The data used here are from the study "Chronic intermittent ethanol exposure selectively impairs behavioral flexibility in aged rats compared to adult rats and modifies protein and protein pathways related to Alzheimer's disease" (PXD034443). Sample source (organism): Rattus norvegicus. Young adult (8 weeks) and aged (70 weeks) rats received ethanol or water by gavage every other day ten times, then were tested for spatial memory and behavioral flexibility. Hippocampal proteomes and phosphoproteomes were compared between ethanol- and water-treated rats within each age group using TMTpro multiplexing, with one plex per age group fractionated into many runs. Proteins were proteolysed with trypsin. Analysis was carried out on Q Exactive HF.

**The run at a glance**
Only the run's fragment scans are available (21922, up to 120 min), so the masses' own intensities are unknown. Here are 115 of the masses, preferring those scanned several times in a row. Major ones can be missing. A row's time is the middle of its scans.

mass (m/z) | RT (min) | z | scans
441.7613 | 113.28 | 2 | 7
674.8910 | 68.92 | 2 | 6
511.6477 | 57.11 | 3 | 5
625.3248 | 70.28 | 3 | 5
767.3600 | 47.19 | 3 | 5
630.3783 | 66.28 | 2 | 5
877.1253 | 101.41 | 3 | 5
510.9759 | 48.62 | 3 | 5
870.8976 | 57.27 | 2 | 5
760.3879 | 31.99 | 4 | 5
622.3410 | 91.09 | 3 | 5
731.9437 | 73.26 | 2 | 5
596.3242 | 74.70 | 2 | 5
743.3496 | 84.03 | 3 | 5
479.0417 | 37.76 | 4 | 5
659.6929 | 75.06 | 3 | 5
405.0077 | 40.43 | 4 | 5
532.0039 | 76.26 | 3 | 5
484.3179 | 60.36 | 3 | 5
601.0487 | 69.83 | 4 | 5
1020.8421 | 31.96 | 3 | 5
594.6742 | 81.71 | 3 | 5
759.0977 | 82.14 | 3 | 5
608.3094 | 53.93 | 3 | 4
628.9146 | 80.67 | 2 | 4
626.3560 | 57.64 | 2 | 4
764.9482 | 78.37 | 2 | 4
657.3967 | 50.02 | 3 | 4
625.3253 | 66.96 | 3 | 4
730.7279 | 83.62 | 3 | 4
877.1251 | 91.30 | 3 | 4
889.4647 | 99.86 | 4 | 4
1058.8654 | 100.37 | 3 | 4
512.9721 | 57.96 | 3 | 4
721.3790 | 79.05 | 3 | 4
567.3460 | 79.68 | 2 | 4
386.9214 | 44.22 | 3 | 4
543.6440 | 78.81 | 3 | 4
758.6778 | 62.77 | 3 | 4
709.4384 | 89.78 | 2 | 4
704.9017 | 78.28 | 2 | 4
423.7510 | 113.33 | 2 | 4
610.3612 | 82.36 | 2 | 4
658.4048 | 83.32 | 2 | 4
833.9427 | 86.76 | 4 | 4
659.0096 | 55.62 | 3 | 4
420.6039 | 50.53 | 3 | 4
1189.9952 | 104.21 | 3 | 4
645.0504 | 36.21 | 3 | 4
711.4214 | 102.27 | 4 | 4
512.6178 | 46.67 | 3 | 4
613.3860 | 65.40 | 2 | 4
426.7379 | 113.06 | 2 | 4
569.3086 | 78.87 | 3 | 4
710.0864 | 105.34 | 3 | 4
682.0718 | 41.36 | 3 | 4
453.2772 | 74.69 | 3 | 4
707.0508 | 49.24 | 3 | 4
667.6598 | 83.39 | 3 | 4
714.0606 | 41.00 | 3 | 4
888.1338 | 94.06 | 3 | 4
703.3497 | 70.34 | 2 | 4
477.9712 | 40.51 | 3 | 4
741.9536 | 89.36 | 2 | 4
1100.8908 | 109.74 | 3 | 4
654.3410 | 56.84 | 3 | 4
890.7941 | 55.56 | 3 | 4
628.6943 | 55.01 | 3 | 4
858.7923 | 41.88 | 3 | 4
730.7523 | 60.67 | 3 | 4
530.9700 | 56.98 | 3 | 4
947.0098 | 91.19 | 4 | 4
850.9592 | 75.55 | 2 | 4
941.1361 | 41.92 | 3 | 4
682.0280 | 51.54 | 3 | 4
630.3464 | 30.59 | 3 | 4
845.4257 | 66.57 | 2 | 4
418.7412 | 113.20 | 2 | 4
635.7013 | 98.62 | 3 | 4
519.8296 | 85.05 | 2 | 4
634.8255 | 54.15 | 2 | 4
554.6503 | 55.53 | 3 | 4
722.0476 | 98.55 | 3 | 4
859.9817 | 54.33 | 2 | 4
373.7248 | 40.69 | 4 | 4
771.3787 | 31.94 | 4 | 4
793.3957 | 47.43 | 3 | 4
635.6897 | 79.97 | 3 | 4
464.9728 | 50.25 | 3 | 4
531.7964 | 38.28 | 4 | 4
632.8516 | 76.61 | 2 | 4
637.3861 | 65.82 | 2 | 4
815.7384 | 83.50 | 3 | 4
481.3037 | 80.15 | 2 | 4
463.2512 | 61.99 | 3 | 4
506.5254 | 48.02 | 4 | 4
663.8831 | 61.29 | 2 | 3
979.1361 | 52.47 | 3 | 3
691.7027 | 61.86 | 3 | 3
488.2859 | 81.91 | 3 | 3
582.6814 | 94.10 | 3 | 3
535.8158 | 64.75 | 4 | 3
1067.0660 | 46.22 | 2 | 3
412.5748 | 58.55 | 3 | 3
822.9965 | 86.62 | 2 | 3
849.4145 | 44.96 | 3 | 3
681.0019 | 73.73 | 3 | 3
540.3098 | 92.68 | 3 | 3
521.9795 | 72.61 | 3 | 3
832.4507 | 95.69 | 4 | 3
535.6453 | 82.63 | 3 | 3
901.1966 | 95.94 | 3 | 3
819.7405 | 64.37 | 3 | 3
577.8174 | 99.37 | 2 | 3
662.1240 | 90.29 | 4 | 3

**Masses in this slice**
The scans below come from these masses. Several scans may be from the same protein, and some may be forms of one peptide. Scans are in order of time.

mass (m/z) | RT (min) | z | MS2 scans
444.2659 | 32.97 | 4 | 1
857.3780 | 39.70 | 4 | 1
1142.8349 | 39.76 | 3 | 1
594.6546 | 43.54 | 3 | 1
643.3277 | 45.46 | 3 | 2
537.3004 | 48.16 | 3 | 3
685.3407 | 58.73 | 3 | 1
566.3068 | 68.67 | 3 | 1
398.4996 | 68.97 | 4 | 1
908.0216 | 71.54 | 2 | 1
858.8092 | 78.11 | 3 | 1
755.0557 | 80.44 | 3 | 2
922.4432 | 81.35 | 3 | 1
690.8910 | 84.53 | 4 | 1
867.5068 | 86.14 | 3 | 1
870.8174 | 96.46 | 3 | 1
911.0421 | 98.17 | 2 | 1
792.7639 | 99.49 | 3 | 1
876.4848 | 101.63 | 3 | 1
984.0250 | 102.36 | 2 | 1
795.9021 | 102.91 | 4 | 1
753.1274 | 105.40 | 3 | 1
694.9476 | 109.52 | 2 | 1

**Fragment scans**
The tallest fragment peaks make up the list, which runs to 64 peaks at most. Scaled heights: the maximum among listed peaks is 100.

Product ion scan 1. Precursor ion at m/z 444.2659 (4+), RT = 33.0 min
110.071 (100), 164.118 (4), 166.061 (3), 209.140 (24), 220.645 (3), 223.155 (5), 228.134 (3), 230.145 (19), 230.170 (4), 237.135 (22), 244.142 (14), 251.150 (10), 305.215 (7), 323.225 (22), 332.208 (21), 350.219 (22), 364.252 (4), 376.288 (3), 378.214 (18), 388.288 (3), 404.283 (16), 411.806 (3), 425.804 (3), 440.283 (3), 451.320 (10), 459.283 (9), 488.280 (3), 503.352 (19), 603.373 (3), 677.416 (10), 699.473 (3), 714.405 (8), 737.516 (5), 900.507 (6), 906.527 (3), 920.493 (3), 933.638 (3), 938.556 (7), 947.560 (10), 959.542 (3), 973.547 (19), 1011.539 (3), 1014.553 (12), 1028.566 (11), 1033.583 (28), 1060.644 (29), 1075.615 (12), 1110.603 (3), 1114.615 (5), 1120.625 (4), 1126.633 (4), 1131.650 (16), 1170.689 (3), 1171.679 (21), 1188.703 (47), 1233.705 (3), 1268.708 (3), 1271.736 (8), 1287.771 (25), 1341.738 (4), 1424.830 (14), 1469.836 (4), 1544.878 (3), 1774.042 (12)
Top candidate: HVLHVQLNRPEK(+304.21), 99%
Protein: Delta(3,5)-Delta(2,4)-dienoyl-CoA isomerase, mitochondrial (Ech1, Q62651)
Peak labels:
m/z 110.071: H immonium
m/z 209.140: a2
m/z 223.155: LH-CO internal
m/z 228.134: VQ internal
m/z 237.135: b2
m/z 244.142: b4++
m/z 251.150: LH internal
m/z 305.215: intact tag
m/z 332.208: b3-H2O
m/z 350.219: b3
m/z 451.320: y1
m/z 677.416: y3
m/z 714.405: b6
m/z 947.560: y5
m/z 1060.644: y6
m/z 1170.689: y7-H2O
m/z 1171.679: y7-NH3
m/z 1188.703: y7
m/z 1287.771: y8
m/z 1424.830: y9
m/z 1774.042: prec

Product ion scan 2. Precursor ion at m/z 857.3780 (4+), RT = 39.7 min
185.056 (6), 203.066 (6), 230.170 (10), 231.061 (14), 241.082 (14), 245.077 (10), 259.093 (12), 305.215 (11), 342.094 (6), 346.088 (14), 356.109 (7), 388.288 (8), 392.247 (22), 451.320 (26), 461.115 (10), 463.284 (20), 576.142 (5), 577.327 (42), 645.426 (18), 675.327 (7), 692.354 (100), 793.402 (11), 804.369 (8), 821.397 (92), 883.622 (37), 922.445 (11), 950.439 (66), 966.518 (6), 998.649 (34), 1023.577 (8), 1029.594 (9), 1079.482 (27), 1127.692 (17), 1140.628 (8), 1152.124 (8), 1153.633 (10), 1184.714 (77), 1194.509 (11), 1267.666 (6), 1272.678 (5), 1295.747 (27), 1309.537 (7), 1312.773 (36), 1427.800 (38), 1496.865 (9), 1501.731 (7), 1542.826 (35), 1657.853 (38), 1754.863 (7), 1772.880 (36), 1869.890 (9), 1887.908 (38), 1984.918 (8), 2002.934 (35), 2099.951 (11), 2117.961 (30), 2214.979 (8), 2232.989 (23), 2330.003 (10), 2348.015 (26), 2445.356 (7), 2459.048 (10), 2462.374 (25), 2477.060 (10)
Top candidate: (+304.21)-SANDEEEDDDDDDDDDQGEDK(+304.21)K(+304.21), 99%
Protein: Family with sequence similarity 171, member A1 (Fam171a1, A0ABK0M7I5)
Peak labels:
m/z 203.066: DD-CO internal
m/z 231.061: DD internal
m/z 241.082: EE-H2O internal
m/z 245.077: DE internal
m/z 259.093: EE internal
m/z 305.215: intact tag
m/z 346.088: DDD internal
m/z 392.247: b1
m/z 451.320: y1
m/z 461.115: DDDD internal
m/z 463.284: b2
m/z 577.327: b3
m/z 675.327: b4-NH3
m/z 692.354: b4
m/z 793.402: a5
m/z 804.369: b5-NH3
m/z 821.397: b5
m/z 883.622: y2
m/z 922.445: a6
m/z 950.439: b6
m/z 998.649: y3
m/z 1079.482: b7
m/z 1127.692: y4
m/z 1184.714: y5
m/z 1194.509: b8
m/z 1295.747: y6-NH3
m/z 1309.537: b9
m/z 1312.773: y6
m/z 1427.800: y7
m/z 1542.826: y8
m/z 1657.853: y9
m/z 1754.863: y10-H2O
m/z 1772.880: y10
m/z 1869.890: y11-H2O
m/z 1887.908: y11
m/z 1984.918: y12-H2O
m/z 2002.934: y12
m/z 2099.951: y13-H2O
m/z 2117.961: y13
m/z 2214.979: y14-H2O
m/z 2232.989: y14
m/z 2330.003: y15-H2O
m/z 2348.015: y15
m/z 2459.048: y16-H2O
m/z 2477.060: y16

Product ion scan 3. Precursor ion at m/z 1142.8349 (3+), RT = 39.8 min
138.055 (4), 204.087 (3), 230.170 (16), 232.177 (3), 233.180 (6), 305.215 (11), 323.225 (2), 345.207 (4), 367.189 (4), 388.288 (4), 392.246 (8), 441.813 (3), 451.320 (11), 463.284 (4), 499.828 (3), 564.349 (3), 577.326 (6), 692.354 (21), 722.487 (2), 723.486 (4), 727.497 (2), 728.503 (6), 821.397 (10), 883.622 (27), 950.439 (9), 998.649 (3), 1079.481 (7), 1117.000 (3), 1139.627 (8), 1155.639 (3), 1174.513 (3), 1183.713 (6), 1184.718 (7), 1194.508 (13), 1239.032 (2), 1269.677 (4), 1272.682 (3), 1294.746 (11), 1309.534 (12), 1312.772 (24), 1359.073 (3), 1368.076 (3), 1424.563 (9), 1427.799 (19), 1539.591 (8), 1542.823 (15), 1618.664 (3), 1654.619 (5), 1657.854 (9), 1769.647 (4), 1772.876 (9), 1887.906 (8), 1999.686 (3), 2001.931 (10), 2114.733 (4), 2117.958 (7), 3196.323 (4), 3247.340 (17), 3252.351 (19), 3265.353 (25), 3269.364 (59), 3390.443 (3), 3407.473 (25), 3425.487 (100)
The same neutral mass as scan 2, at another charge and at about the same time. The peaks in common include that scan's y5, y6, y7, y8, y9, y10, y11 and y13.
Top candidate: (+304.21)-SANDEEEDDDDDDDDDQGEDK(+304.21)K(+304.21), 99%
Protein: Family with sequence similarity 171, member A1 (Fam171a1, A0ABK0M7I5)
Peak labels:
m/z 305.215: intact tag
m/z 392.246: b1
m/z 451.320: y1
m/z 463.284: b2
m/z 499.828: y3++
m/z 564.349: y4++
m/z 577.326: b3
m/z 692.354: b4
m/z 821.397: b5
m/z 883.622: y2
m/z 950.439: b6
m/z 998.649: y3
m/z 1079.481: b7
m/z 1117.000: y14++
m/z 1174.513: y15++
m/z 1184.718: y5
m/z 1194.508: b8
m/z 1239.032: y16++
m/z 1309.534: b9
m/z 1312.772: y6
m/z 1359.073: y18-H2O++
m/z 1368.076: y18++
m/z 1424.563: b10
m/z 1427.799: y7
m/z 1539.591: b11
m/z 1542.823: y8
m/z 1654.619: b12
m/z 1657.854: y9
m/z 1769.647: b13
m/z 1772.876: y10
m/z 1887.906: y11
m/z 1999.686: b15
m/z 2114.733: b16
m/z 2117.958: y13

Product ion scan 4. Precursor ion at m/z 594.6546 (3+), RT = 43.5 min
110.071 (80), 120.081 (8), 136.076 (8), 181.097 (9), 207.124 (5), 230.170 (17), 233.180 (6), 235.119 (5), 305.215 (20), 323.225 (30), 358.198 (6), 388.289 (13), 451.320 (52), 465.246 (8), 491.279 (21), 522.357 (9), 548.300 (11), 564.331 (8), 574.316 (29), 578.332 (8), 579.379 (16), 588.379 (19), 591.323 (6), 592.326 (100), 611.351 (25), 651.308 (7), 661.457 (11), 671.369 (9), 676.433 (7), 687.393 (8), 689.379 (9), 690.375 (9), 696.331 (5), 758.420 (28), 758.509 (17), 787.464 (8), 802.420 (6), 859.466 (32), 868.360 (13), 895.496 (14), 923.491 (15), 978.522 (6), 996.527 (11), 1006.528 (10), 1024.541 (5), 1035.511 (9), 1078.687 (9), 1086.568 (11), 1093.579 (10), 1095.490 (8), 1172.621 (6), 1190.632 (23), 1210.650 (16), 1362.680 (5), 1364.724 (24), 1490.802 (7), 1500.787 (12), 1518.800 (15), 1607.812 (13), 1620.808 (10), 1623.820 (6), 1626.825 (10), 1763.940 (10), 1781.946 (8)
Top candidate: (+304.21)-GETPPHTFC(+57.02)K(+304.21), 99%
Protein: DENN domain containing 4C (Dennd4c, A0ABK0L1E9)
Peak labels:
m/z 110.071: H immonium
m/z 120.081: F immonium
m/z 207.124: PH-CO internal
m/z 235.119: PH internal
m/z 305.215: intact tag
m/z 451.320: y1
m/z 491.279: b2
m/z 564.331: a3
m/z 574.316: b3-H2O
m/z 592.326: b3
m/z 611.351: y2
m/z 671.369: b4-H2O
m/z 689.379: b4
m/z 758.420: y3
m/z 859.466: y4
m/z 895.496: a6
m/z 923.491: b6
m/z 978.522: y5-H2O
m/z 996.527: y5
m/z 1006.528: b7-H2O
m/z 1024.541: b7
m/z 1093.579: y6
m/z 1172.621: y7-H2O
m/z 1190.632: y7
m/z 1781.946: prec

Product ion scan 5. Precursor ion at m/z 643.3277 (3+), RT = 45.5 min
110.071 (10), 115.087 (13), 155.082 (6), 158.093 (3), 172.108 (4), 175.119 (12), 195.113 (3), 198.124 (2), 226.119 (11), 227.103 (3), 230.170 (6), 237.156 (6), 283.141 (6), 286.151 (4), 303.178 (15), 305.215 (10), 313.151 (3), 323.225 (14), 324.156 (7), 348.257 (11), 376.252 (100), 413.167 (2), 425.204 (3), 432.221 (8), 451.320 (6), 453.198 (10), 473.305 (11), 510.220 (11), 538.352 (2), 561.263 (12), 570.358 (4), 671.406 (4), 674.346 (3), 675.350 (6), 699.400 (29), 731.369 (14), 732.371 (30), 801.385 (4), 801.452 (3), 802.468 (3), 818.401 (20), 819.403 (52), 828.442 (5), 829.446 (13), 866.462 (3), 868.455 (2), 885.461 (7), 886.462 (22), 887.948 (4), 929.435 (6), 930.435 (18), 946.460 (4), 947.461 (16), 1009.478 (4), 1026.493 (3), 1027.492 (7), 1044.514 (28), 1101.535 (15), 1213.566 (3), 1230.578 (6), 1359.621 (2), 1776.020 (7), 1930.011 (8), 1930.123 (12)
Top candidate: (+304.21)-APPEEGPQSGLEEQR, 99%
Protein: Capping protein inhibiting regulator of actin dynamics (Cracd, A0ABK0LCY4)
Peak labels:
m/z 155.082: GP internal
m/z 158.093: y1-NH3
m/z 175.119: y1
m/z 195.113: PP internal
m/z 198.124: PQ-CO internal
m/z 226.119: PQ internal
m/z 227.103: PE internal
m/z 283.141: GPQ internal
m/z 286.151: y2-NH3
m/z 303.178: y2
m/z 305.215: intact tag
m/z 313.151: PQS internal
m/z 324.156: PPE internal
m/z 348.257: a1
m/z 376.252: b1
m/z 413.167: PEEG internal
m/z 432.221: y3
m/z 453.198: PPEE internal
m/z 473.305: b2
m/z 510.220: PPEEG internal
m/z 561.263: y4
m/z 570.358: b3
m/z 671.406: a4
m/z 674.346: y5
m/z 699.400: b4
m/z 731.369: y6
m/z 818.401: y7
m/z 828.442: b5
m/z 885.461: b6
m/z 929.435: y8-NH3
m/z 946.460: y8
m/z 1026.493: y9-NH3

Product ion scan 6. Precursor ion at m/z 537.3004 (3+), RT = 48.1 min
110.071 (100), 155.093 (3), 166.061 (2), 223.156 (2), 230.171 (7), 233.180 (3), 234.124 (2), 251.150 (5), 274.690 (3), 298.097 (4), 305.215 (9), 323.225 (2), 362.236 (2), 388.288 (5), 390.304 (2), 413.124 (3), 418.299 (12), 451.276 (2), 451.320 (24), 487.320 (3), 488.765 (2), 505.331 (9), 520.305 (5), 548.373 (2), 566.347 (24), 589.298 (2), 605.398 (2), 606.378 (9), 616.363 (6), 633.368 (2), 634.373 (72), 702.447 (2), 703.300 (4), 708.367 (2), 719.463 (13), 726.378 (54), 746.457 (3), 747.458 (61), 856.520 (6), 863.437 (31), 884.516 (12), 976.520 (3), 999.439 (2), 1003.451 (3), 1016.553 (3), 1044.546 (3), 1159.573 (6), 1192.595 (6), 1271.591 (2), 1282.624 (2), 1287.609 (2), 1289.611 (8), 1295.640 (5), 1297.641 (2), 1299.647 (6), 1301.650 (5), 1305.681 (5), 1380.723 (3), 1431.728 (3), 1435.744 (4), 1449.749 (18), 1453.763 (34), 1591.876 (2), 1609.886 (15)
Top candidate: (+304.21)-LSELHC(+57.02)DK(+304.21), 99%
Protein: Hemoglobin subunit beta-1 (Hbb, P02091) (or a close relative)
Peak labels:
m/z 110.071: H immonium
m/z 223.156: LH-CO internal
m/z 251.150: LH internal
m/z 298.097: HC(+57.02) internal
m/z 305.215: intact tag
m/z 390.304: a1
m/z 413.124: HC(+57.02)D internal
m/z 418.299: b1
m/z 451.320: y1
m/z 487.320: b2-H2O
m/z 488.765: y5++
m/z 505.331: b2
m/z 566.347: y2
m/z 606.378: a3
m/z 616.363: b3-H2O
m/z 634.373: b3
m/z 708.367: y3-H2O
m/z 719.463: a4
m/z 726.378: y3
m/z 747.458: b4
m/z 856.520: a5
m/z 863.437: y4
m/z 884.516: b5
m/z 976.520: y5
m/z 1016.553: a6
m/z 1044.546: b6
m/z 1159.573: b7
m/z 1192.595: y7
m/z 1609.886: prec

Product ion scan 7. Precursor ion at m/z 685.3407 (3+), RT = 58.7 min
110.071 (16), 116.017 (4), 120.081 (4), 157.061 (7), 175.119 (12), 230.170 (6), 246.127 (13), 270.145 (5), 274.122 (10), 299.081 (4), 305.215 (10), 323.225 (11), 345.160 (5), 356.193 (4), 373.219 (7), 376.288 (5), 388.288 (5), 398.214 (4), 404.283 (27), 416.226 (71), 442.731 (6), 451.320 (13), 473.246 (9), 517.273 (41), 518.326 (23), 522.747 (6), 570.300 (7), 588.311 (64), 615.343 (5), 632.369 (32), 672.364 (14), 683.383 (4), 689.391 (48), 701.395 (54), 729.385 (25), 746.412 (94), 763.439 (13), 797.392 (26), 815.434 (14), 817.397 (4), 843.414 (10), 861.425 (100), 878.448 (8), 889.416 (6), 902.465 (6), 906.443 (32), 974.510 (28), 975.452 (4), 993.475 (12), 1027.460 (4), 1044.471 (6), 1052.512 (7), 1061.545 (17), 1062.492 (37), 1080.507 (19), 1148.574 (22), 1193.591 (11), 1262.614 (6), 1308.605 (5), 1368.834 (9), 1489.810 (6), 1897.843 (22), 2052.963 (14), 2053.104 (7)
Top candidate: (+304.21)-VNNGGC(+57.02)SSLC(+57.02)LATPGSR, 99%
Protein: Prolow-density lipoprotein receptor-related protein 1 (Lrp1, G3V928)
Peak labels:
m/z 175.119: y1
m/z 246.127: LC(+57.02)-CO internal
m/z 270.145: ATP internal
m/z 274.122: LC(+57.02) internal
m/z 305.215: intact tag
m/z 345.160: C(+57.02)LA internal
m/z 376.288: a1
m/z 398.214: y4-H2O
m/z 404.283: b1
m/z 416.226: y4
m/z 517.273: y5
m/z 518.326: b2
m/z 570.300: y6-H2O
m/z 588.311: y6
m/z 615.343: b3-NH3
m/z 632.369: b3
m/z 672.364: b4-NH3
m/z 683.383: y7-H2O
m/z 689.391: b4
m/z 701.395: y7
m/z 729.385: b5-NH3
m/z 746.412: b5
m/z 843.414: y8-H2O
m/z 861.425: y8
m/z 878.448: a6
m/z 889.416: b6-NH3
m/z 906.443: b6
m/z 974.510: y9
m/z 993.475: b7
m/z 1052.512: a8
m/z 1061.545: y10
m/z 1062.492: b8-H2O
m/z 1080.507: b8
m/z 1148.574: y11
m/z 1193.591: b9
m/z 1308.605: y12

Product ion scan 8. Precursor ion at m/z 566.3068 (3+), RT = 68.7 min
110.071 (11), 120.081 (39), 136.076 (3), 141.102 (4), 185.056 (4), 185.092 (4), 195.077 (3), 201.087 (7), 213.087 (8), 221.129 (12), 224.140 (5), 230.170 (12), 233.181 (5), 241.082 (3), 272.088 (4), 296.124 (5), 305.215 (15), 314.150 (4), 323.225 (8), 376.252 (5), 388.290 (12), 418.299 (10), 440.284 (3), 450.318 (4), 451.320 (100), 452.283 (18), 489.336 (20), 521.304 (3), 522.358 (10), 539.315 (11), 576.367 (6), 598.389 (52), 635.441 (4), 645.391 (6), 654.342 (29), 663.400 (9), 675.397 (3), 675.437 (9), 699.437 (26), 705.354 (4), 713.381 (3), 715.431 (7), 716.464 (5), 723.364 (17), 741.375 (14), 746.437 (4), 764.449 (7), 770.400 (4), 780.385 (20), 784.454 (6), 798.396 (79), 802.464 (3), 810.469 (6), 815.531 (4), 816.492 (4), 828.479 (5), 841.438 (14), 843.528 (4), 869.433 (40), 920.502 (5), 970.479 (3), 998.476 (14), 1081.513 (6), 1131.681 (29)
Top candidate: (+304.21)-FSDSGAETFK(+304.21), 99%
Protein: Capping protein inhibiting regulator of actin dynamics (Cracd, A0ABK0LCY4)
Peak labels:
m/z 120.081: F immonium
m/z 201.087: AE internal
m/z 305.215: intact tag
m/z 451.320: y1
m/z 452.283: b1
m/z 521.304: b2-H2O
m/z 539.315: b2
m/z 598.389: y2
m/z 654.342: b3
m/z 699.437: y3
m/z 713.381: a4
m/z 723.364: b4-H2O
m/z 741.375: b4
m/z 770.400: a5
m/z 780.385: b5-H2O
m/z 798.396: b5
m/z 810.469: y4-H2O
m/z 828.479: y4
m/z 841.438: a6
m/z 869.433: b6
m/z 970.479: a7
m/z 998.476: b7
m/z 1081.513: b8-H2O

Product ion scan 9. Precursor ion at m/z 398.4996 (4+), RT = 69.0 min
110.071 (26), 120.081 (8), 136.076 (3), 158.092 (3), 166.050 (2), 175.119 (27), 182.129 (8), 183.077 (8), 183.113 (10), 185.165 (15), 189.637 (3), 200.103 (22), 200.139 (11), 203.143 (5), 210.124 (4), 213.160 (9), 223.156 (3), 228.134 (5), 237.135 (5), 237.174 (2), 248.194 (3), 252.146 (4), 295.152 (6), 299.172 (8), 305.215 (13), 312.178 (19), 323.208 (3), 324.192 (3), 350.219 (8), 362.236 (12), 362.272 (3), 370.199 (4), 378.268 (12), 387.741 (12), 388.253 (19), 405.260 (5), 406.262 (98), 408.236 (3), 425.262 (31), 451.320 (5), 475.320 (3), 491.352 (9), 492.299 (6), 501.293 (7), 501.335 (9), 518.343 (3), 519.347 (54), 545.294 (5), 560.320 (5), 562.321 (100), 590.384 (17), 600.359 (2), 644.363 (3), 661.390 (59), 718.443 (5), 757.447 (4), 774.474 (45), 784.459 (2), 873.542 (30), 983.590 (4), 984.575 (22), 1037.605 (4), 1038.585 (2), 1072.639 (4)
Top candidate: (+304.21)-TIAQVLVHLHR, 99%
Protein: Gamma-soluble NSF attachment protein (Napg, A6IXL2)
Peak labels:
m/z 110.071: H immonium
m/z 158.092: y1-NH3
m/z 175.119: y1
m/z 185.165: VL-CO internal
m/z 200.103: AQ internal
m/z 200.139: QV-CO internal
m/z 213.160: VL internal
m/z 228.134: QV internal
m/z 237.135: VH internal
m/z 295.152: y2-NH3
m/z 299.172: AQV internal
m/z 305.215: intact tag
m/z 312.178: y2
m/z 350.219: LVH internal
m/z 378.268: a1
m/z 387.741: y6++
m/z 406.262: b1
m/z 408.236: y3-NH3
m/z 425.262: y3
m/z 491.352: a2
m/z 501.335: b2-H2O
m/z 519.347: b2
m/z 545.294: y4-NH3
m/z 562.321: y4
m/z 590.384: b3
m/z 644.363: y5-NH3
m/z 661.390: y5
m/z 718.443: b4
m/z 757.447: y6-NH3
m/z 774.474: y6
m/z 873.542: y7
m/z 984.575: y8-NH3
m/z 1072.639: y9

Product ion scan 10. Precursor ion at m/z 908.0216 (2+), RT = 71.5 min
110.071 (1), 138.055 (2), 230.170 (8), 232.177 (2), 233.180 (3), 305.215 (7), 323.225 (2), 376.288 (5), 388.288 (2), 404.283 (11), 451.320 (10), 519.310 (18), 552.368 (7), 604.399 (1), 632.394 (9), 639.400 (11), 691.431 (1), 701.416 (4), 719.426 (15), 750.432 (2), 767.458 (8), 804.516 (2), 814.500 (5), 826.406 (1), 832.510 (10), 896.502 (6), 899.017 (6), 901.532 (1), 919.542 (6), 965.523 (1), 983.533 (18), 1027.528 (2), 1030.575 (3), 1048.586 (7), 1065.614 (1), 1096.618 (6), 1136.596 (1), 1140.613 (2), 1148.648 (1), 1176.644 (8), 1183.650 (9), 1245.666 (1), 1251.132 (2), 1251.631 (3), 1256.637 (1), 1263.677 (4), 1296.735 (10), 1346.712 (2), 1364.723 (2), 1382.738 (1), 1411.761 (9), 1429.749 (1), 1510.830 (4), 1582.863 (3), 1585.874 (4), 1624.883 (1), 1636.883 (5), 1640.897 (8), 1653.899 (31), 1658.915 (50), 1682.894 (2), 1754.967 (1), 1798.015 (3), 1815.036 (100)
Top candidate: (+304.21)-VDLSISEQSTK(+304.21), 99%
Protein: Protein FAM81A (Fam81a, D4A7T8)
Peak labels:
m/z 305.215: intact tag
m/z 376.288: a1
m/z 404.283: b1
m/z 451.320: y1
m/z 519.310: b2
m/z 552.368: y2
m/z 604.399: a3
m/z 632.394: b3
m/z 639.400: y3
m/z 691.431: a4
m/z 701.416: b4-H2O
m/z 719.426: b4
m/z 750.432: y4-NH3
m/z 767.458: y4
m/z 804.516: a5
m/z 814.500: b5-H2O
m/z 832.510: b5
m/z 896.502: y5
m/z 899.017: prec-H2O++
m/z 901.532: b6-H2O
m/z 919.542: b6
m/z 965.523: y6-H2O
m/z 983.533: y6
m/z 1030.575: b7-H2O
m/z 1048.586: b7
m/z 1096.618: y7
m/z 1148.648: a8
m/z 1176.644: b8
m/z 1183.650: y8
m/z 1245.666: b9-H2O
m/z 1263.677: b9
m/z 1296.735: y9
m/z 1346.712: b10-H2O
m/z 1364.723: b10
m/z 1411.761: y10
m/z 1815.036: prec

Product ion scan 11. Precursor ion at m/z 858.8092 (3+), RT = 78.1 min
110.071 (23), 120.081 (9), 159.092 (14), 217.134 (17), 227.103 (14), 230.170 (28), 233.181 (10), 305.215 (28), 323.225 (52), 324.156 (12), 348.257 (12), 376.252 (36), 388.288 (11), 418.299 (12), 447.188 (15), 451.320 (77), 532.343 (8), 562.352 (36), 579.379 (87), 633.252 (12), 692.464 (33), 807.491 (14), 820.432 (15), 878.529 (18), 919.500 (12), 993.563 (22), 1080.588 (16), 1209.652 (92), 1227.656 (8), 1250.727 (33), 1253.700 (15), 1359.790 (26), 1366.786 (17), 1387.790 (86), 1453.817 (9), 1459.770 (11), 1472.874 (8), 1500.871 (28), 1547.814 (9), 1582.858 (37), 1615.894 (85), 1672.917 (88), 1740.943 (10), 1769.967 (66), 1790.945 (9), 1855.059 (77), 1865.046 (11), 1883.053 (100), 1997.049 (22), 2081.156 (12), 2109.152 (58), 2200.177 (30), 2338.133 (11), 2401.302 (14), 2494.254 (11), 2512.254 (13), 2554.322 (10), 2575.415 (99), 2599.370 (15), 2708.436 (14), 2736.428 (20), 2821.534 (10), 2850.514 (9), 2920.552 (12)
Top candidate: no peptide assigned

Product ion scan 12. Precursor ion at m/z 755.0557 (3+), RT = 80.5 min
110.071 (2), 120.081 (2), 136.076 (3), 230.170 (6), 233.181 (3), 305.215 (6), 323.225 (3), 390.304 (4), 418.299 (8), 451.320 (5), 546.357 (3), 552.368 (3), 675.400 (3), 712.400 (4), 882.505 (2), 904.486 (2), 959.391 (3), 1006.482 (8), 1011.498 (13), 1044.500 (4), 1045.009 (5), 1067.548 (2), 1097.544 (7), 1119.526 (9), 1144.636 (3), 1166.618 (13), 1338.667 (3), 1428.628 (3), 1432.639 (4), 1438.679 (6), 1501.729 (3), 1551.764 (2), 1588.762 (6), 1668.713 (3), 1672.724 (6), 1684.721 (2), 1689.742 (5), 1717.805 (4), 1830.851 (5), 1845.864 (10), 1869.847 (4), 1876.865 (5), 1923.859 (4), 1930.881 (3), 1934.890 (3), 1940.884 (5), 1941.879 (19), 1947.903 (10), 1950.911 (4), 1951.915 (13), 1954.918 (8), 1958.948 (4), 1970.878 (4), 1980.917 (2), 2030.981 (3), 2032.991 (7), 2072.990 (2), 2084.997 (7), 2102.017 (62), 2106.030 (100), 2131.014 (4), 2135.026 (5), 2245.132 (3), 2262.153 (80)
Top candidate: no reliable match

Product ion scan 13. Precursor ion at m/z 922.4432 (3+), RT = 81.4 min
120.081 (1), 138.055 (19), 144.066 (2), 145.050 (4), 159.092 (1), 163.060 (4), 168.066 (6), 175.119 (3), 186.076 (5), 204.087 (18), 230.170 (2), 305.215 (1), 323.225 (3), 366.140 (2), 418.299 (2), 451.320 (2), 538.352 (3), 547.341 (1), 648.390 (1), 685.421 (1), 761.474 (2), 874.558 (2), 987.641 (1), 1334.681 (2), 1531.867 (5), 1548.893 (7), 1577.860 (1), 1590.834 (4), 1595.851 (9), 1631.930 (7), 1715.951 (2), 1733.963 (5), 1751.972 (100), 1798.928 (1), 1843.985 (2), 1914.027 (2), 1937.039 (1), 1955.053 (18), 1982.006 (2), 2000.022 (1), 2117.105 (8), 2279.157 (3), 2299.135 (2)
Top candidate: (+304.21)-IETILLN(+1216.42)GTDR, 90%
Protein: Prolow-density lipoprotein receptor-related protein 1 (Lrp1, G3V928)
Peak labels:
m/z 138.055: ox HexNAc fragment
m/z 144.066: ox HexNAc fragment
m/z 168.066: ox HexNAc-2H2O
m/z 175.119: y1
m/z 186.076: ox HexNAc-H2O
m/z 204.087: ox HexNAc
m/z 305.215: intact tag
m/z 366.140: ox HexHexNAc
m/z 418.299: b1
m/z 547.341: b2
m/z 648.390: b3
m/z 761.474: b4
m/z 874.558: b5
m/z 987.641: b6
m/z 1548.893: Y0
m/z 1751.972: Y1
m/z 1955.053: Y2
m/z 2117.105: Y3
m/z 2279.157: Y4

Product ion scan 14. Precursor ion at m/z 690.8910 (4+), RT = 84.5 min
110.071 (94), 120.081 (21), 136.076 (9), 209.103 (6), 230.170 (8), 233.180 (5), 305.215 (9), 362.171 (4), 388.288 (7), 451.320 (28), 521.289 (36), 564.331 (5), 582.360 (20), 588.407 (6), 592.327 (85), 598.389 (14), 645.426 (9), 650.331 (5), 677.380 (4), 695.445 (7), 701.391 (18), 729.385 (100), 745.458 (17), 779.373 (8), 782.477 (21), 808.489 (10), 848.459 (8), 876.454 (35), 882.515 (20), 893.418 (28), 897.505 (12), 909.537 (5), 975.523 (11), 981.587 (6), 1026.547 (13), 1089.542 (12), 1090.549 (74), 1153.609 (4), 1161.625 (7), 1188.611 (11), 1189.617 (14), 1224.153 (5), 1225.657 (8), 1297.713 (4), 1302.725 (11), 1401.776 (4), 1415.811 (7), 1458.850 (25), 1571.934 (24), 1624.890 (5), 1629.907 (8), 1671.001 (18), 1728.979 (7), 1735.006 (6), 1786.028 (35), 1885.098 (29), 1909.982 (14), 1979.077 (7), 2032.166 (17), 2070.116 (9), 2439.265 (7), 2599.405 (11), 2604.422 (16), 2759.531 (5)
Top candidate: (+304.21)-TDAHFVDVIK(+304.21)EDSLMK(+304.21), 99%
Protein: Adenylate cyclase type 9 (Adcy9, M0R5U4)
Peak labels:
m/z 110.071: H immonium
m/z 120.081: F immonium
m/z 209.103: AH internal
m/z 305.215: intact tag
m/z 362.171: FVD internal
m/z 451.320: y1
m/z 521.289: b2
m/z 564.331: a3
m/z 582.360: y2
m/z 592.327: b3
m/z 677.380: K(+304.21)ED internal
m/z 695.445: y3
m/z 701.391: a4
m/z 729.385: b4
m/z 782.477: y4
m/z 848.459: a5
m/z 876.454: b5
m/z 897.505: y5
m/z 975.523: b6
m/z 1026.547: y6
m/z 1090.549: b7
m/z 1161.625: a8
m/z 1189.617: b8
m/z 1458.850: y7
m/z 1571.934: y8
m/z 1671.001: y9
m/z 1735.006: b10
m/z 1786.028: y10
m/z 1885.098: y11
m/z 1979.077: b12
m/z 2032.166: y12

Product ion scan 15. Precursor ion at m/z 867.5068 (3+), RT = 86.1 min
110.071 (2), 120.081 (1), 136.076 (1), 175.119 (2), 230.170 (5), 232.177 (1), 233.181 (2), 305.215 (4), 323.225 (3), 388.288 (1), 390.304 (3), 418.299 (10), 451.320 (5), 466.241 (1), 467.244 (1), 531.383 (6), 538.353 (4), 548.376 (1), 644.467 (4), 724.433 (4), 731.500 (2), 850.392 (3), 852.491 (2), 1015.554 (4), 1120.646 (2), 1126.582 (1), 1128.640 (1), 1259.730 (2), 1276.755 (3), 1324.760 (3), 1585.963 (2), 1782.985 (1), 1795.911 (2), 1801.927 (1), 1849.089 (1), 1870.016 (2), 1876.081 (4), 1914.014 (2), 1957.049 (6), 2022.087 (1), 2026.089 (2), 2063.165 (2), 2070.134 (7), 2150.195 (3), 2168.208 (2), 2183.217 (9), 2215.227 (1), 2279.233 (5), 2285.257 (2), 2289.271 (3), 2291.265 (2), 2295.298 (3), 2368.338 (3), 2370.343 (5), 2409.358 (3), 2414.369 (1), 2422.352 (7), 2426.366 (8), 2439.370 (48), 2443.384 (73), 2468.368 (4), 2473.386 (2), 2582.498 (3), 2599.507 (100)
Top candidate: (+304.21)-LILSSSSQRPVIYQWSK(+304.21), 99%
Protein: Leucine-rich glioma-inactivated protein 1 (Lgi1, Q8K4Y5)
Peak labels:
m/z 136.076: Y immonium
m/z 305.215: intact tag
m/z 390.304: a1
m/z 418.299: b1
m/z 451.320: y1
m/z 531.383: b2
m/z 538.353: y2
m/z 644.467: b3
m/z 724.433: y3
m/z 731.500: b4
m/z 852.491: y4
m/z 1015.554: y5
m/z 1120.646: b8
m/z 1128.640: y6
m/z 1259.730: b9-NH3
m/z 1276.755: b9
m/z 1324.760: y8
m/z 1585.963: b12
m/z 1782.985: y12
m/z 1870.016: y13
m/z 1957.049: y14
m/z 2063.165: b15
m/z 2070.134: y15
m/z 2150.195: b16
m/z 2183.217: y16

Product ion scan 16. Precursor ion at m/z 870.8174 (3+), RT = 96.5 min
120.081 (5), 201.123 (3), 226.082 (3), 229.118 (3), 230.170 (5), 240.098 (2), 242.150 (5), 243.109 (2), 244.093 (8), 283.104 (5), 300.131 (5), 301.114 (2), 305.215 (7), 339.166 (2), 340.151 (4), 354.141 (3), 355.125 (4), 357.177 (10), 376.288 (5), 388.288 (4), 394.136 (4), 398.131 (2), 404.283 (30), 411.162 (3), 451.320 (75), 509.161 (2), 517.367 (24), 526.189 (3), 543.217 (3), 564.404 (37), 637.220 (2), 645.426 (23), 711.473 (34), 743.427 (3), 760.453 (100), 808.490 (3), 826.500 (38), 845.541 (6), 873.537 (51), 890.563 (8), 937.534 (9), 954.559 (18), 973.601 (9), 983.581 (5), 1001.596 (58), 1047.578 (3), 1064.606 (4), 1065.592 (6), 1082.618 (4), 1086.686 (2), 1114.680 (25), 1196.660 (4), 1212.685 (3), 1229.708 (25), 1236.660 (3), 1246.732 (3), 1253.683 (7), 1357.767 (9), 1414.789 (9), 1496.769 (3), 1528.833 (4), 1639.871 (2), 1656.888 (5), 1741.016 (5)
Top candidate: (+304.21)-VLQDLQLDQGNQQDFIK(+304.21), 99%
Protein: Leucine zipper transcription factor-like protein 1 (Lztfl1, Q562C6)
Peak labels:
m/z 120.081: F immonium
m/z 201.123: DL-CO internal
m/z 229.118: DL internal
m/z 242.150: LQ internal
m/z 243.109: NQ internal
m/z 244.093: QD internal
m/z 300.131: QGN internal
m/z 301.114: DQG internal
m/z 305.215: intact tag
m/z 357.177: LQD internal
m/z 376.288: a1
m/z 404.283: b1
m/z 451.320: y1
m/z 517.367: b2
m/z 564.404: y2
m/z 645.426: b3
m/z 711.473: y3
m/z 743.427: b4-NH3
m/z 760.453: b4
m/z 808.490: y4-H2O
m/z 826.500: y4
m/z 845.541: a5
m/z 873.537: b5
m/z 937.534: y5-NH3
m/z 954.559: y5
m/z 973.601: a6
m/z 983.581: b6-H2O
m/z 1001.596: b6
m/z 1064.606: y6-H2O
m/z 1065.592: y6-NH3
m/z 1082.618: y6
m/z 1086.686: a7
m/z 1114.680: b7
m/z 1196.660: y7
m/z 1212.685: b8-NH3
m/z 1229.708: b8
m/z 1236.660: y8-NH3
m/z 1253.683: y8
m/z 1357.767: b9
m/z 1414.789: b10
m/z 1496.769: y10
m/z 1528.833: b11
m/z 1639.871: b12-NH3
m/z 1656.888: b12

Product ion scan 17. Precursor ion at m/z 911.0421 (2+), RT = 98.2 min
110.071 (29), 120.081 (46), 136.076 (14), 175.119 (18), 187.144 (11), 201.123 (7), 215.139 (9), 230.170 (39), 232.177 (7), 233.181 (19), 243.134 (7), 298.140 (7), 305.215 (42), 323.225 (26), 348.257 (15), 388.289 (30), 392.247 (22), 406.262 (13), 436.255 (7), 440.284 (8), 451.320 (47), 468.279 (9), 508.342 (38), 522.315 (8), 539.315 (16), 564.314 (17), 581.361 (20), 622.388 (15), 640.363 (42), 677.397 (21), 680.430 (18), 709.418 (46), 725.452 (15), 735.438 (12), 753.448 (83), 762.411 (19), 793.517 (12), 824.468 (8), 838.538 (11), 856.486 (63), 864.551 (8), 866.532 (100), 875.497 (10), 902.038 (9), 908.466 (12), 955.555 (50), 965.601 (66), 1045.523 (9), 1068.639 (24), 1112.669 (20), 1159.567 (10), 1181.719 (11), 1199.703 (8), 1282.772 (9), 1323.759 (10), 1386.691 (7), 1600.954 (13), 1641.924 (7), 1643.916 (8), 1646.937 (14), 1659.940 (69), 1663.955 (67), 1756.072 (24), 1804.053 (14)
Top candidate: (+304.21)-SFTLIVFSNGK(+304.21), 99%
Protein: Palmitoyl thioesterase CPT1C (Cpt1c, F1LN46)
Peak labels:
m/z 120.081: F immonium
m/z 187.144: TL-CO internal
m/z 215.139: TL internal
m/z 305.215: intact tag
m/z 392.247: b1
m/z 451.320: y1
m/z 508.342: y2
m/z 539.315: b2
m/z 622.388: y3
m/z 640.363: b3
m/z 709.418: y4
m/z 725.452: a4
m/z 735.438: b4-H2O
m/z 753.448: b4
m/z 838.538: a5
m/z 856.486: y5
m/z 866.532: b5
m/z 902.038: prec-H2O++
m/z 955.555: y6
m/z 965.601: b6
m/z 1068.639: y7
m/z 1112.669: b7
m/z 1181.719: y8
m/z 1199.703: b8
m/z 1282.772: y9

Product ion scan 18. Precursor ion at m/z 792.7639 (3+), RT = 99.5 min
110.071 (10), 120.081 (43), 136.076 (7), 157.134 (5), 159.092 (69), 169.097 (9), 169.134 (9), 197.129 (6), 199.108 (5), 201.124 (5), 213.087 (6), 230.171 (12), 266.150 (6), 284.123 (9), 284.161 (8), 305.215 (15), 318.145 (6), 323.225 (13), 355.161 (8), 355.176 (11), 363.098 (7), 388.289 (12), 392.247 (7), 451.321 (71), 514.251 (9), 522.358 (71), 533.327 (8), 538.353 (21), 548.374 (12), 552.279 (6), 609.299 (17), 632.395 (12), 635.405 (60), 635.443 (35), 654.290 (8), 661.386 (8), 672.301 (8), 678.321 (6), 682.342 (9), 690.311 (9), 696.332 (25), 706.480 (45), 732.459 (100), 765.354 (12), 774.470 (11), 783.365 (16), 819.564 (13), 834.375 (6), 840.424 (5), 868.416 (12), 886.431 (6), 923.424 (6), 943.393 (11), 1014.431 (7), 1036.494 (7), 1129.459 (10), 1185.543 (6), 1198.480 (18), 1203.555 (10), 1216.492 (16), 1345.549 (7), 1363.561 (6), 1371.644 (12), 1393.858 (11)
Top candidate: FSTPDAAPVSTEPAWLALAK(+304.21), 90%
Protein: Capping protein inhibiting regulator of actin dynamics (Cracd, A0ABK0LCY4)
Peak labels:
m/z 120.081: F immonium
m/z 159.092: W immonium
m/z 169.097: AP internal
m/z 169.134: PV-CO internal
m/z 197.129: PV internal
m/z 199.108: TP internal
m/z 213.087: PD internal
m/z 266.150: PVS-H2O internal
m/z 284.123: PDA internal
m/z 284.161: PVS internal
m/z 305.215: intact tag
m/z 318.145: b3-H2O
m/z 355.161: PDAA internal
m/z 355.176: PAW internal
m/z 451.321: y1
m/z 514.251: PVSTE internal
m/z 522.358: y2
m/z 635.443: y3
m/z 672.301: b7-H2O
m/z 690.311: b7
m/z 706.480: y4
m/z 819.564: y5
m/z 868.416: b9-H2O
m/z 886.431: b9
m/z 1185.543: b12-H2O
m/z 1203.555: b12
m/z 1371.644: b14

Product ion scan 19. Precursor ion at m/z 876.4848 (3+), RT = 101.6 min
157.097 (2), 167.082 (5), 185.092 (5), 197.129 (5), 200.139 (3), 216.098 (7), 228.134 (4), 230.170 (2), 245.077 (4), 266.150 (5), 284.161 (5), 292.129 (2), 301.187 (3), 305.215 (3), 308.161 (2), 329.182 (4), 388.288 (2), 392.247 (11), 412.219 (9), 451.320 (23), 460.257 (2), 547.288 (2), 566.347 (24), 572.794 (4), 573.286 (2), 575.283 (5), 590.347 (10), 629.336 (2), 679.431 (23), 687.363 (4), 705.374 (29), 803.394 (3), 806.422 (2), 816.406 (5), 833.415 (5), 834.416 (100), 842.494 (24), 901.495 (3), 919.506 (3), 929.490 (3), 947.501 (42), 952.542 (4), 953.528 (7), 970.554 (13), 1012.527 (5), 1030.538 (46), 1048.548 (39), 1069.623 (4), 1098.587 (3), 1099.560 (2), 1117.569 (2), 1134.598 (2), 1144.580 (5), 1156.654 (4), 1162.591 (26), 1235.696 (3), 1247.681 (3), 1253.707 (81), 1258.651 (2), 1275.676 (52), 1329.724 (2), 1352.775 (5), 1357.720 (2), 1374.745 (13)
Top candidate: (+304.21)-SPTDEITNLVPSVQYLDK(+304.21), 99%
Protein: Adenylate cyclase type 9 (Adcy9, M0R5U4)
Peak labels:
m/z 157.097: PS-CO internal
m/z 167.082: PS-H2O internal
m/z 185.092: PS internal
m/z 197.129: VP internal
m/z 200.139: NL-CO internal
m/z 216.098: TN internal
m/z 228.134: NL internal
m/z 245.077: DE internal
m/z 266.150: VPS-H2O internal
m/z 284.161: VPS internal
m/z 292.129: QY internal
m/z 305.215: intact tag
m/z 329.182: ITN internal
m/z 392.247: b1
m/z 412.219: PSVQ internal
m/z 451.320: y1
m/z 566.347: y2
m/z 575.283: PSVQY internal
m/z 590.347: b3
m/z 679.431: y3
m/z 687.363: b4-H2O
m/z 705.374: b4
m/z 806.422: a5
m/z 816.406: b5-H2O
m/z 834.416: b5
m/z 842.494: y4
m/z 919.506: a6
m/z 929.490: b6-H2O
m/z 947.501: b6
m/z 952.542: y5-H2O
m/z 953.528: y5-NH3
m/z 970.554: y5
m/z 1030.538: b7-H2O
m/z 1048.548: b7
m/z 1069.623: y6
m/z 1134.598: a8
m/z 1144.580: b8-H2O
m/z 1156.654: y7
m/z 1162.591: b8
m/z 1235.696: y8-H2O
m/z 1247.681: a9
m/z 1253.707: y8
m/z 1258.651: b9-NH3
m/z 1275.676: b9
m/z 1352.775: y9
m/z 1357.720: b10-NH3
m/z 1374.745: b10

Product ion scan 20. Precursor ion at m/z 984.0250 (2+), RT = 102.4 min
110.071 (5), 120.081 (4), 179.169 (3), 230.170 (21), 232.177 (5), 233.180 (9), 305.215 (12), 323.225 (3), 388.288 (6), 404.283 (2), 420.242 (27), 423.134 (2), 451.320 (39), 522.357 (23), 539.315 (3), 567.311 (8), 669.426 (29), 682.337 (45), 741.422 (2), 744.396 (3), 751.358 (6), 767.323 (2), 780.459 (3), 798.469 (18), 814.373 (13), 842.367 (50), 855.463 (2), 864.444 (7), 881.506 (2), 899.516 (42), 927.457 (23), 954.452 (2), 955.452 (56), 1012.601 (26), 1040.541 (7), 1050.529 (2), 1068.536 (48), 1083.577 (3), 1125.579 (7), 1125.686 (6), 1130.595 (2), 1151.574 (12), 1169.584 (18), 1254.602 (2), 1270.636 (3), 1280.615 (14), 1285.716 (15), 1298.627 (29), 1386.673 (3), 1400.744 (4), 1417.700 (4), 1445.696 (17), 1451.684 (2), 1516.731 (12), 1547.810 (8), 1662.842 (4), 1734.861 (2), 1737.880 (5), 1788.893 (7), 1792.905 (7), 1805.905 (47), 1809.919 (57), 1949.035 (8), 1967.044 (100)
Top candidate: (+304.21)-DFDC(+57.02)IITEFAK(+304.21), 99%
Protein: Leucine-rich glioma-inactivated protein 1 (Lgi1, Q8K4Y5)
Peak labels:
m/z 120.081: F immonium
m/z 305.215: intact tag
m/z 420.242: b1
m/z 423.134: FDC(+57.02) internal
m/z 451.320: y1
m/z 522.357: y2
m/z 539.315: a2
m/z 567.311: b2
m/z 669.426: y3
m/z 682.337: b3
m/z 780.459: y4-H2O
m/z 798.469: y4
m/z 814.373: a4
m/z 842.367: b4
m/z 881.506: y5-H2O
m/z 899.516: y5
m/z 927.457: a5
m/z 955.452: b5
m/z 1012.601: y6
m/z 1040.541: a6
m/z 1050.529: b6-H2O
m/z 1068.536: b6
m/z 1125.686: y7
m/z 1151.574: b7-H2O
m/z 1169.584: b7
m/z 1270.636: a8
m/z 1280.615: b8-H2O
m/z 1285.716: y8
m/z 1298.627: b8
m/z 1400.744: y9
m/z 1417.700: a9
m/z 1445.696: b9
m/z 1516.731: b10
m/z 1547.810: y10
m/z 1967.044: prec

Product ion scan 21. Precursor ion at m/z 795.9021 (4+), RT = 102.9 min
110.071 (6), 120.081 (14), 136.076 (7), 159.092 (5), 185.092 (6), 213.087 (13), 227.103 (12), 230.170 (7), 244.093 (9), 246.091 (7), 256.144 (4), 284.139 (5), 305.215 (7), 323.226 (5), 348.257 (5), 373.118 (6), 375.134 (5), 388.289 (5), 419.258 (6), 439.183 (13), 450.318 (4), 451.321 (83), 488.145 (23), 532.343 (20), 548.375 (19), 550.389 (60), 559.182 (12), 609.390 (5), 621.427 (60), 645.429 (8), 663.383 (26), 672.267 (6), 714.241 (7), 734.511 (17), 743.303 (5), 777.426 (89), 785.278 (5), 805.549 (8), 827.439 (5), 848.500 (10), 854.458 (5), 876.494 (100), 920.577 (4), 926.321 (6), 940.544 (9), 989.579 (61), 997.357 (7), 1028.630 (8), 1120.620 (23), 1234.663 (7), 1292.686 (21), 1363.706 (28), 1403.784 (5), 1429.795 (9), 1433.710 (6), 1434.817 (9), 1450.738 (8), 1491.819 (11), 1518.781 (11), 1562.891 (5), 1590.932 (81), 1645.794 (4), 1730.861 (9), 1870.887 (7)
Top candidate: (+304.21)-NLMNVLMNESPDPEPDC(+57.02)DALAVK(+304.21), 99%
Protein: Trafficking protein particle complex subunit 11 (Trappc11, D3ZHI8)
Peak labels:
m/z 185.092: SP internal
m/z 213.087: PD internal
m/z 227.103: PE internal
m/z 244.093: NE internal
m/z 246.091: MN internal
m/z 305.215: intact tag
m/z 373.118: PDC(+57.02) internal
m/z 375.134: MNE internal
m/z 419.258: b1
m/z 439.183: PDPE internal
m/z 451.321: y1
m/z 488.145: PDC(+57.02)D internal
m/z 532.343: b2
m/z 550.389: y2
m/z 559.182: PDC(+57.02)DA internal
m/z 621.427: y3
m/z 663.383: b3
m/z 672.267: PDC(+57.02)DAL internal
m/z 714.241: PEPDC(+57.02)D internal
m/z 734.511: y4
m/z 777.426: b4
m/z 805.549: y5
m/z 848.500: a5
m/z 876.494: b5
m/z 920.577: y6
m/z 989.579: b6
m/z 1120.620: b7
m/z 1234.663: b8
m/z 1292.686: y9
m/z 1363.706: b9
m/z 1433.710: b10-NH3
m/z 1450.738: b10
m/z 1518.781: y11
m/z 1645.794: b12-NH3
m/z 1730.861: y13
m/z 1870.887: b14-H2O

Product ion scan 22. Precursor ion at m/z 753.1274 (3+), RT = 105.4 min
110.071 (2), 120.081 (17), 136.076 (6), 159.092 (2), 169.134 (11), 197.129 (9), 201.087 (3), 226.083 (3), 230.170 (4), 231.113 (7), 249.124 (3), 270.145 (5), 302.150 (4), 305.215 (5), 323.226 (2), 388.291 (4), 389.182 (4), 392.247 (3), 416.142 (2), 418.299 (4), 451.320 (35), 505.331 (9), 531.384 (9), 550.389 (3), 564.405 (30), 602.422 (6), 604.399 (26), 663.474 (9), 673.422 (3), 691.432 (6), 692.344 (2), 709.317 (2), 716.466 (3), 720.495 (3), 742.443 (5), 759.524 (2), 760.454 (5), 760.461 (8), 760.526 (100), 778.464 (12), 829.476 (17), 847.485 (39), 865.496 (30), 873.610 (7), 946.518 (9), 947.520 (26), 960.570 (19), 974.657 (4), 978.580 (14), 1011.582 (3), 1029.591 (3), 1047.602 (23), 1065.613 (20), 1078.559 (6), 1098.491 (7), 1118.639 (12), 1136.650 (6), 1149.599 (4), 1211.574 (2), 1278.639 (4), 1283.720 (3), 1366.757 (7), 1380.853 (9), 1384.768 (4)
Top candidate: (+304.21)-SIVSSSISAFTLPVIK(+304.21), 99%
Protein: Transmembrane protein 200A (Tmem200a, D3Z9K1)
Peak labels:
m/z 120.081: F immonium
m/z 169.134: PV-CO internal
m/z 197.129: PV internal
m/z 231.113: FT-H2O internal
m/z 249.124: FT internal
m/z 305.215: intact tag
m/z 392.247: b1
m/z 451.320: y1
m/z 505.331: b2
m/z 564.405: y2
m/z 604.399: b3
m/z 663.474: y3
m/z 673.422: b4-H2O
m/z 691.432: b4
m/z 760.454: b5-H2O
m/z 760.526: y4
m/z 778.464: b5
m/z 847.485: b6-H2O
m/z 865.496: b6
m/z 873.610: y5
m/z 960.570: b7-H2O
m/z 974.657: y6
m/z 978.580: b7
m/z 1047.602: b8-H2O
m/z 1065.613: b8
m/z 1118.639: b9-H2O
m/z 1136.650: b9
m/z 1283.720: b10
m/z 1366.757: b11-H2O
m/z 1384.768: b11

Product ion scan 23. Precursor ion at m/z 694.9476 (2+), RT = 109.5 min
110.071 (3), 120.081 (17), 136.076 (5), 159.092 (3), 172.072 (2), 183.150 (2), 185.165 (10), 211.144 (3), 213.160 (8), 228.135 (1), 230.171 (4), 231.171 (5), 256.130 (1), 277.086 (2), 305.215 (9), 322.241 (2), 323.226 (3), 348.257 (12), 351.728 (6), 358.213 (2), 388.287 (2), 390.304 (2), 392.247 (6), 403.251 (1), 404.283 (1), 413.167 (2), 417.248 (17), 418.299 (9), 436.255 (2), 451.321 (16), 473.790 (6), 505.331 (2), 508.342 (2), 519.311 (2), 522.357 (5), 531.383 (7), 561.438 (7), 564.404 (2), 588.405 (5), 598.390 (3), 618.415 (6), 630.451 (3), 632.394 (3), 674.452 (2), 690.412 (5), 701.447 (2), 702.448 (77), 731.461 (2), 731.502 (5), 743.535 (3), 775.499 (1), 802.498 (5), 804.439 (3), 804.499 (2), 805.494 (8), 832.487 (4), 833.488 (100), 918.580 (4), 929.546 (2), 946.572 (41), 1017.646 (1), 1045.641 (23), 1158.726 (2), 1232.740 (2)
Top candidate: (+304.21)-LLGNMIVIVL, 98%
Protein: Hemoglobin subunit beta-1 (Hbb, P02091) (or a close relative)
Peak labels:
m/z 172.072: GN internal
m/z 213.160: y2-H2O
m/z 231.171: y2
m/z 305.215: intact tag
m/z 390.304: a1
m/z 418.299: b1
m/z 531.383: b2
m/z 588.405: b3
m/z 674.452: a4
m/z 702.448: b4
m/z 805.494: a5
m/z 833.488: b5
m/z 918.580: a6
m/z 929.546: b6-NH3
m/z 946.572: b6
m/z 1017.646: a7
m/z 1045.641: b7
m/z 1158.726: b8

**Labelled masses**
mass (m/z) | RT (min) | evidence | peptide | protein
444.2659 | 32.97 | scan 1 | HVLHVQLNRPEK(+304.21) | Ech1
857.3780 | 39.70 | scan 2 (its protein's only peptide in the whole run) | (+304.21)-SANDEEEDDDDDDDDDQGEDK(+304.21)K(+304.21) | Fam171a1 (rests on one peptide)
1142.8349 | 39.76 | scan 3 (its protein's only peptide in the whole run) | (+304.21)-SANDEEEDDDDDDDDDQGEDK(+304.21)K(+304.21) | Fam171a1 (rests on one peptide)
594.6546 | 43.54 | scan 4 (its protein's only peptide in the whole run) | (+304.21)-GETPPHTFC(+57.02)K(+304.21) | Dennd4c (rests on one peptide)
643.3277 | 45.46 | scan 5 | (+304.21)-APPEEGPQSGLEEQR | Cracd
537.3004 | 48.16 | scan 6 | (+304.21)-LSELHC(+57.02)DK(+304.21) | Hbb (or a close relative)
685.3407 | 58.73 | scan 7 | (+304.21)-VNNGGC(+57.02)SSLC(+57.02)LATPGSR | Lrp1
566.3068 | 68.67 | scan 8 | (+304.21)-FSDSGAETFK(+304.21) | Cracd
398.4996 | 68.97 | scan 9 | (+304.21)-TIAQVLVHLHR | Napg
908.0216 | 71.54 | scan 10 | (+304.21)-VDLSISEQSTK(+304.21) | Fam81a
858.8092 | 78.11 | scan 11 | no label | -
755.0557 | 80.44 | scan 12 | no label | -
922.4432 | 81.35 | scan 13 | (+304.21)-IETILLN(+1216.42)GTDR | Lrp1
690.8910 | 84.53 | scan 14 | (+304.21)-TDAHFVDVIK(+304.21)EDSLMK(+304.21) | Adcy9
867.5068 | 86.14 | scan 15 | (+304.21)-LILSSSSQRPVIYQWSK(+304.21) | Lgi1
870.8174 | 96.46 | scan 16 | (+304.21)-VLQDLQLDQGNQQDFIK(+304.21) | Lztfl1
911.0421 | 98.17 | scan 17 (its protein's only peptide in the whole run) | (+304.21)-SFTLIVFSNGK(+304.21) | Cpt1c (rests on one peptide)
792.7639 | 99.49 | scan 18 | FSTPDAAPVSTEPAWLALAK(+304.21) | Cracd
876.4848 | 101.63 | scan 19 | (+304.21)-SPTDEITNLVPSVQYLDK(+304.21) | Adcy9
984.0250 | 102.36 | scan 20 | (+304.21)-DFDC(+57.02)IITEFAK(+304.21) | Lgi1
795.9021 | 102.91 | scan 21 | (+304.21)-NLMNVLMNESPDPEPDC(+57.02)DALAVK(+304.21) | Trappc11
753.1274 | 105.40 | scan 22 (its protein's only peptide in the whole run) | (+304.21)-SIVSSSISAFTLPVIK(+304.21) | Tmem200a (rests on one peptide)
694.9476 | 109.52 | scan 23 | (+304.21)-LLGNMIVIVL | Hbb (or a close relative)

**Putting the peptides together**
- Scans 5, 8 and 18: 3 peptides of Capping protein inhibiting regulator of actin dynamics (Cracd, A0ABK0LCY4). These scans cover residues 295-309, 833-842 and 1303-1322 of its 1336 residues.
- Scans 6 and 23: 2 peptides of Hemoglobin subunit beta-1 (Hbb, P02091). These scans cover residues 89-96 and 106-115 of its 147 residues. Each could also come from a close relative.
- Scans 7 and 13: 2 peptides of Prolow-density lipoprotein receptor-related protein 1 (Lrp1, G3V928). These scans cover residues 724-734 and 810-826 of its 4545 residues.
- Scans 14 and 19: 2 peptides of Adenylate cyclase type 9 (Adcy9, M0R5U4). These scans cover residues 743-758 and 1293-1310 of its 1373 residues.
- Scans 15 and 20: 2 peptides of Leucine-rich glioma-inactivated protein 1 (Lgi1, Q8K4Y5). These scans cover residues 218-228 and 399-415 of its 557 residues.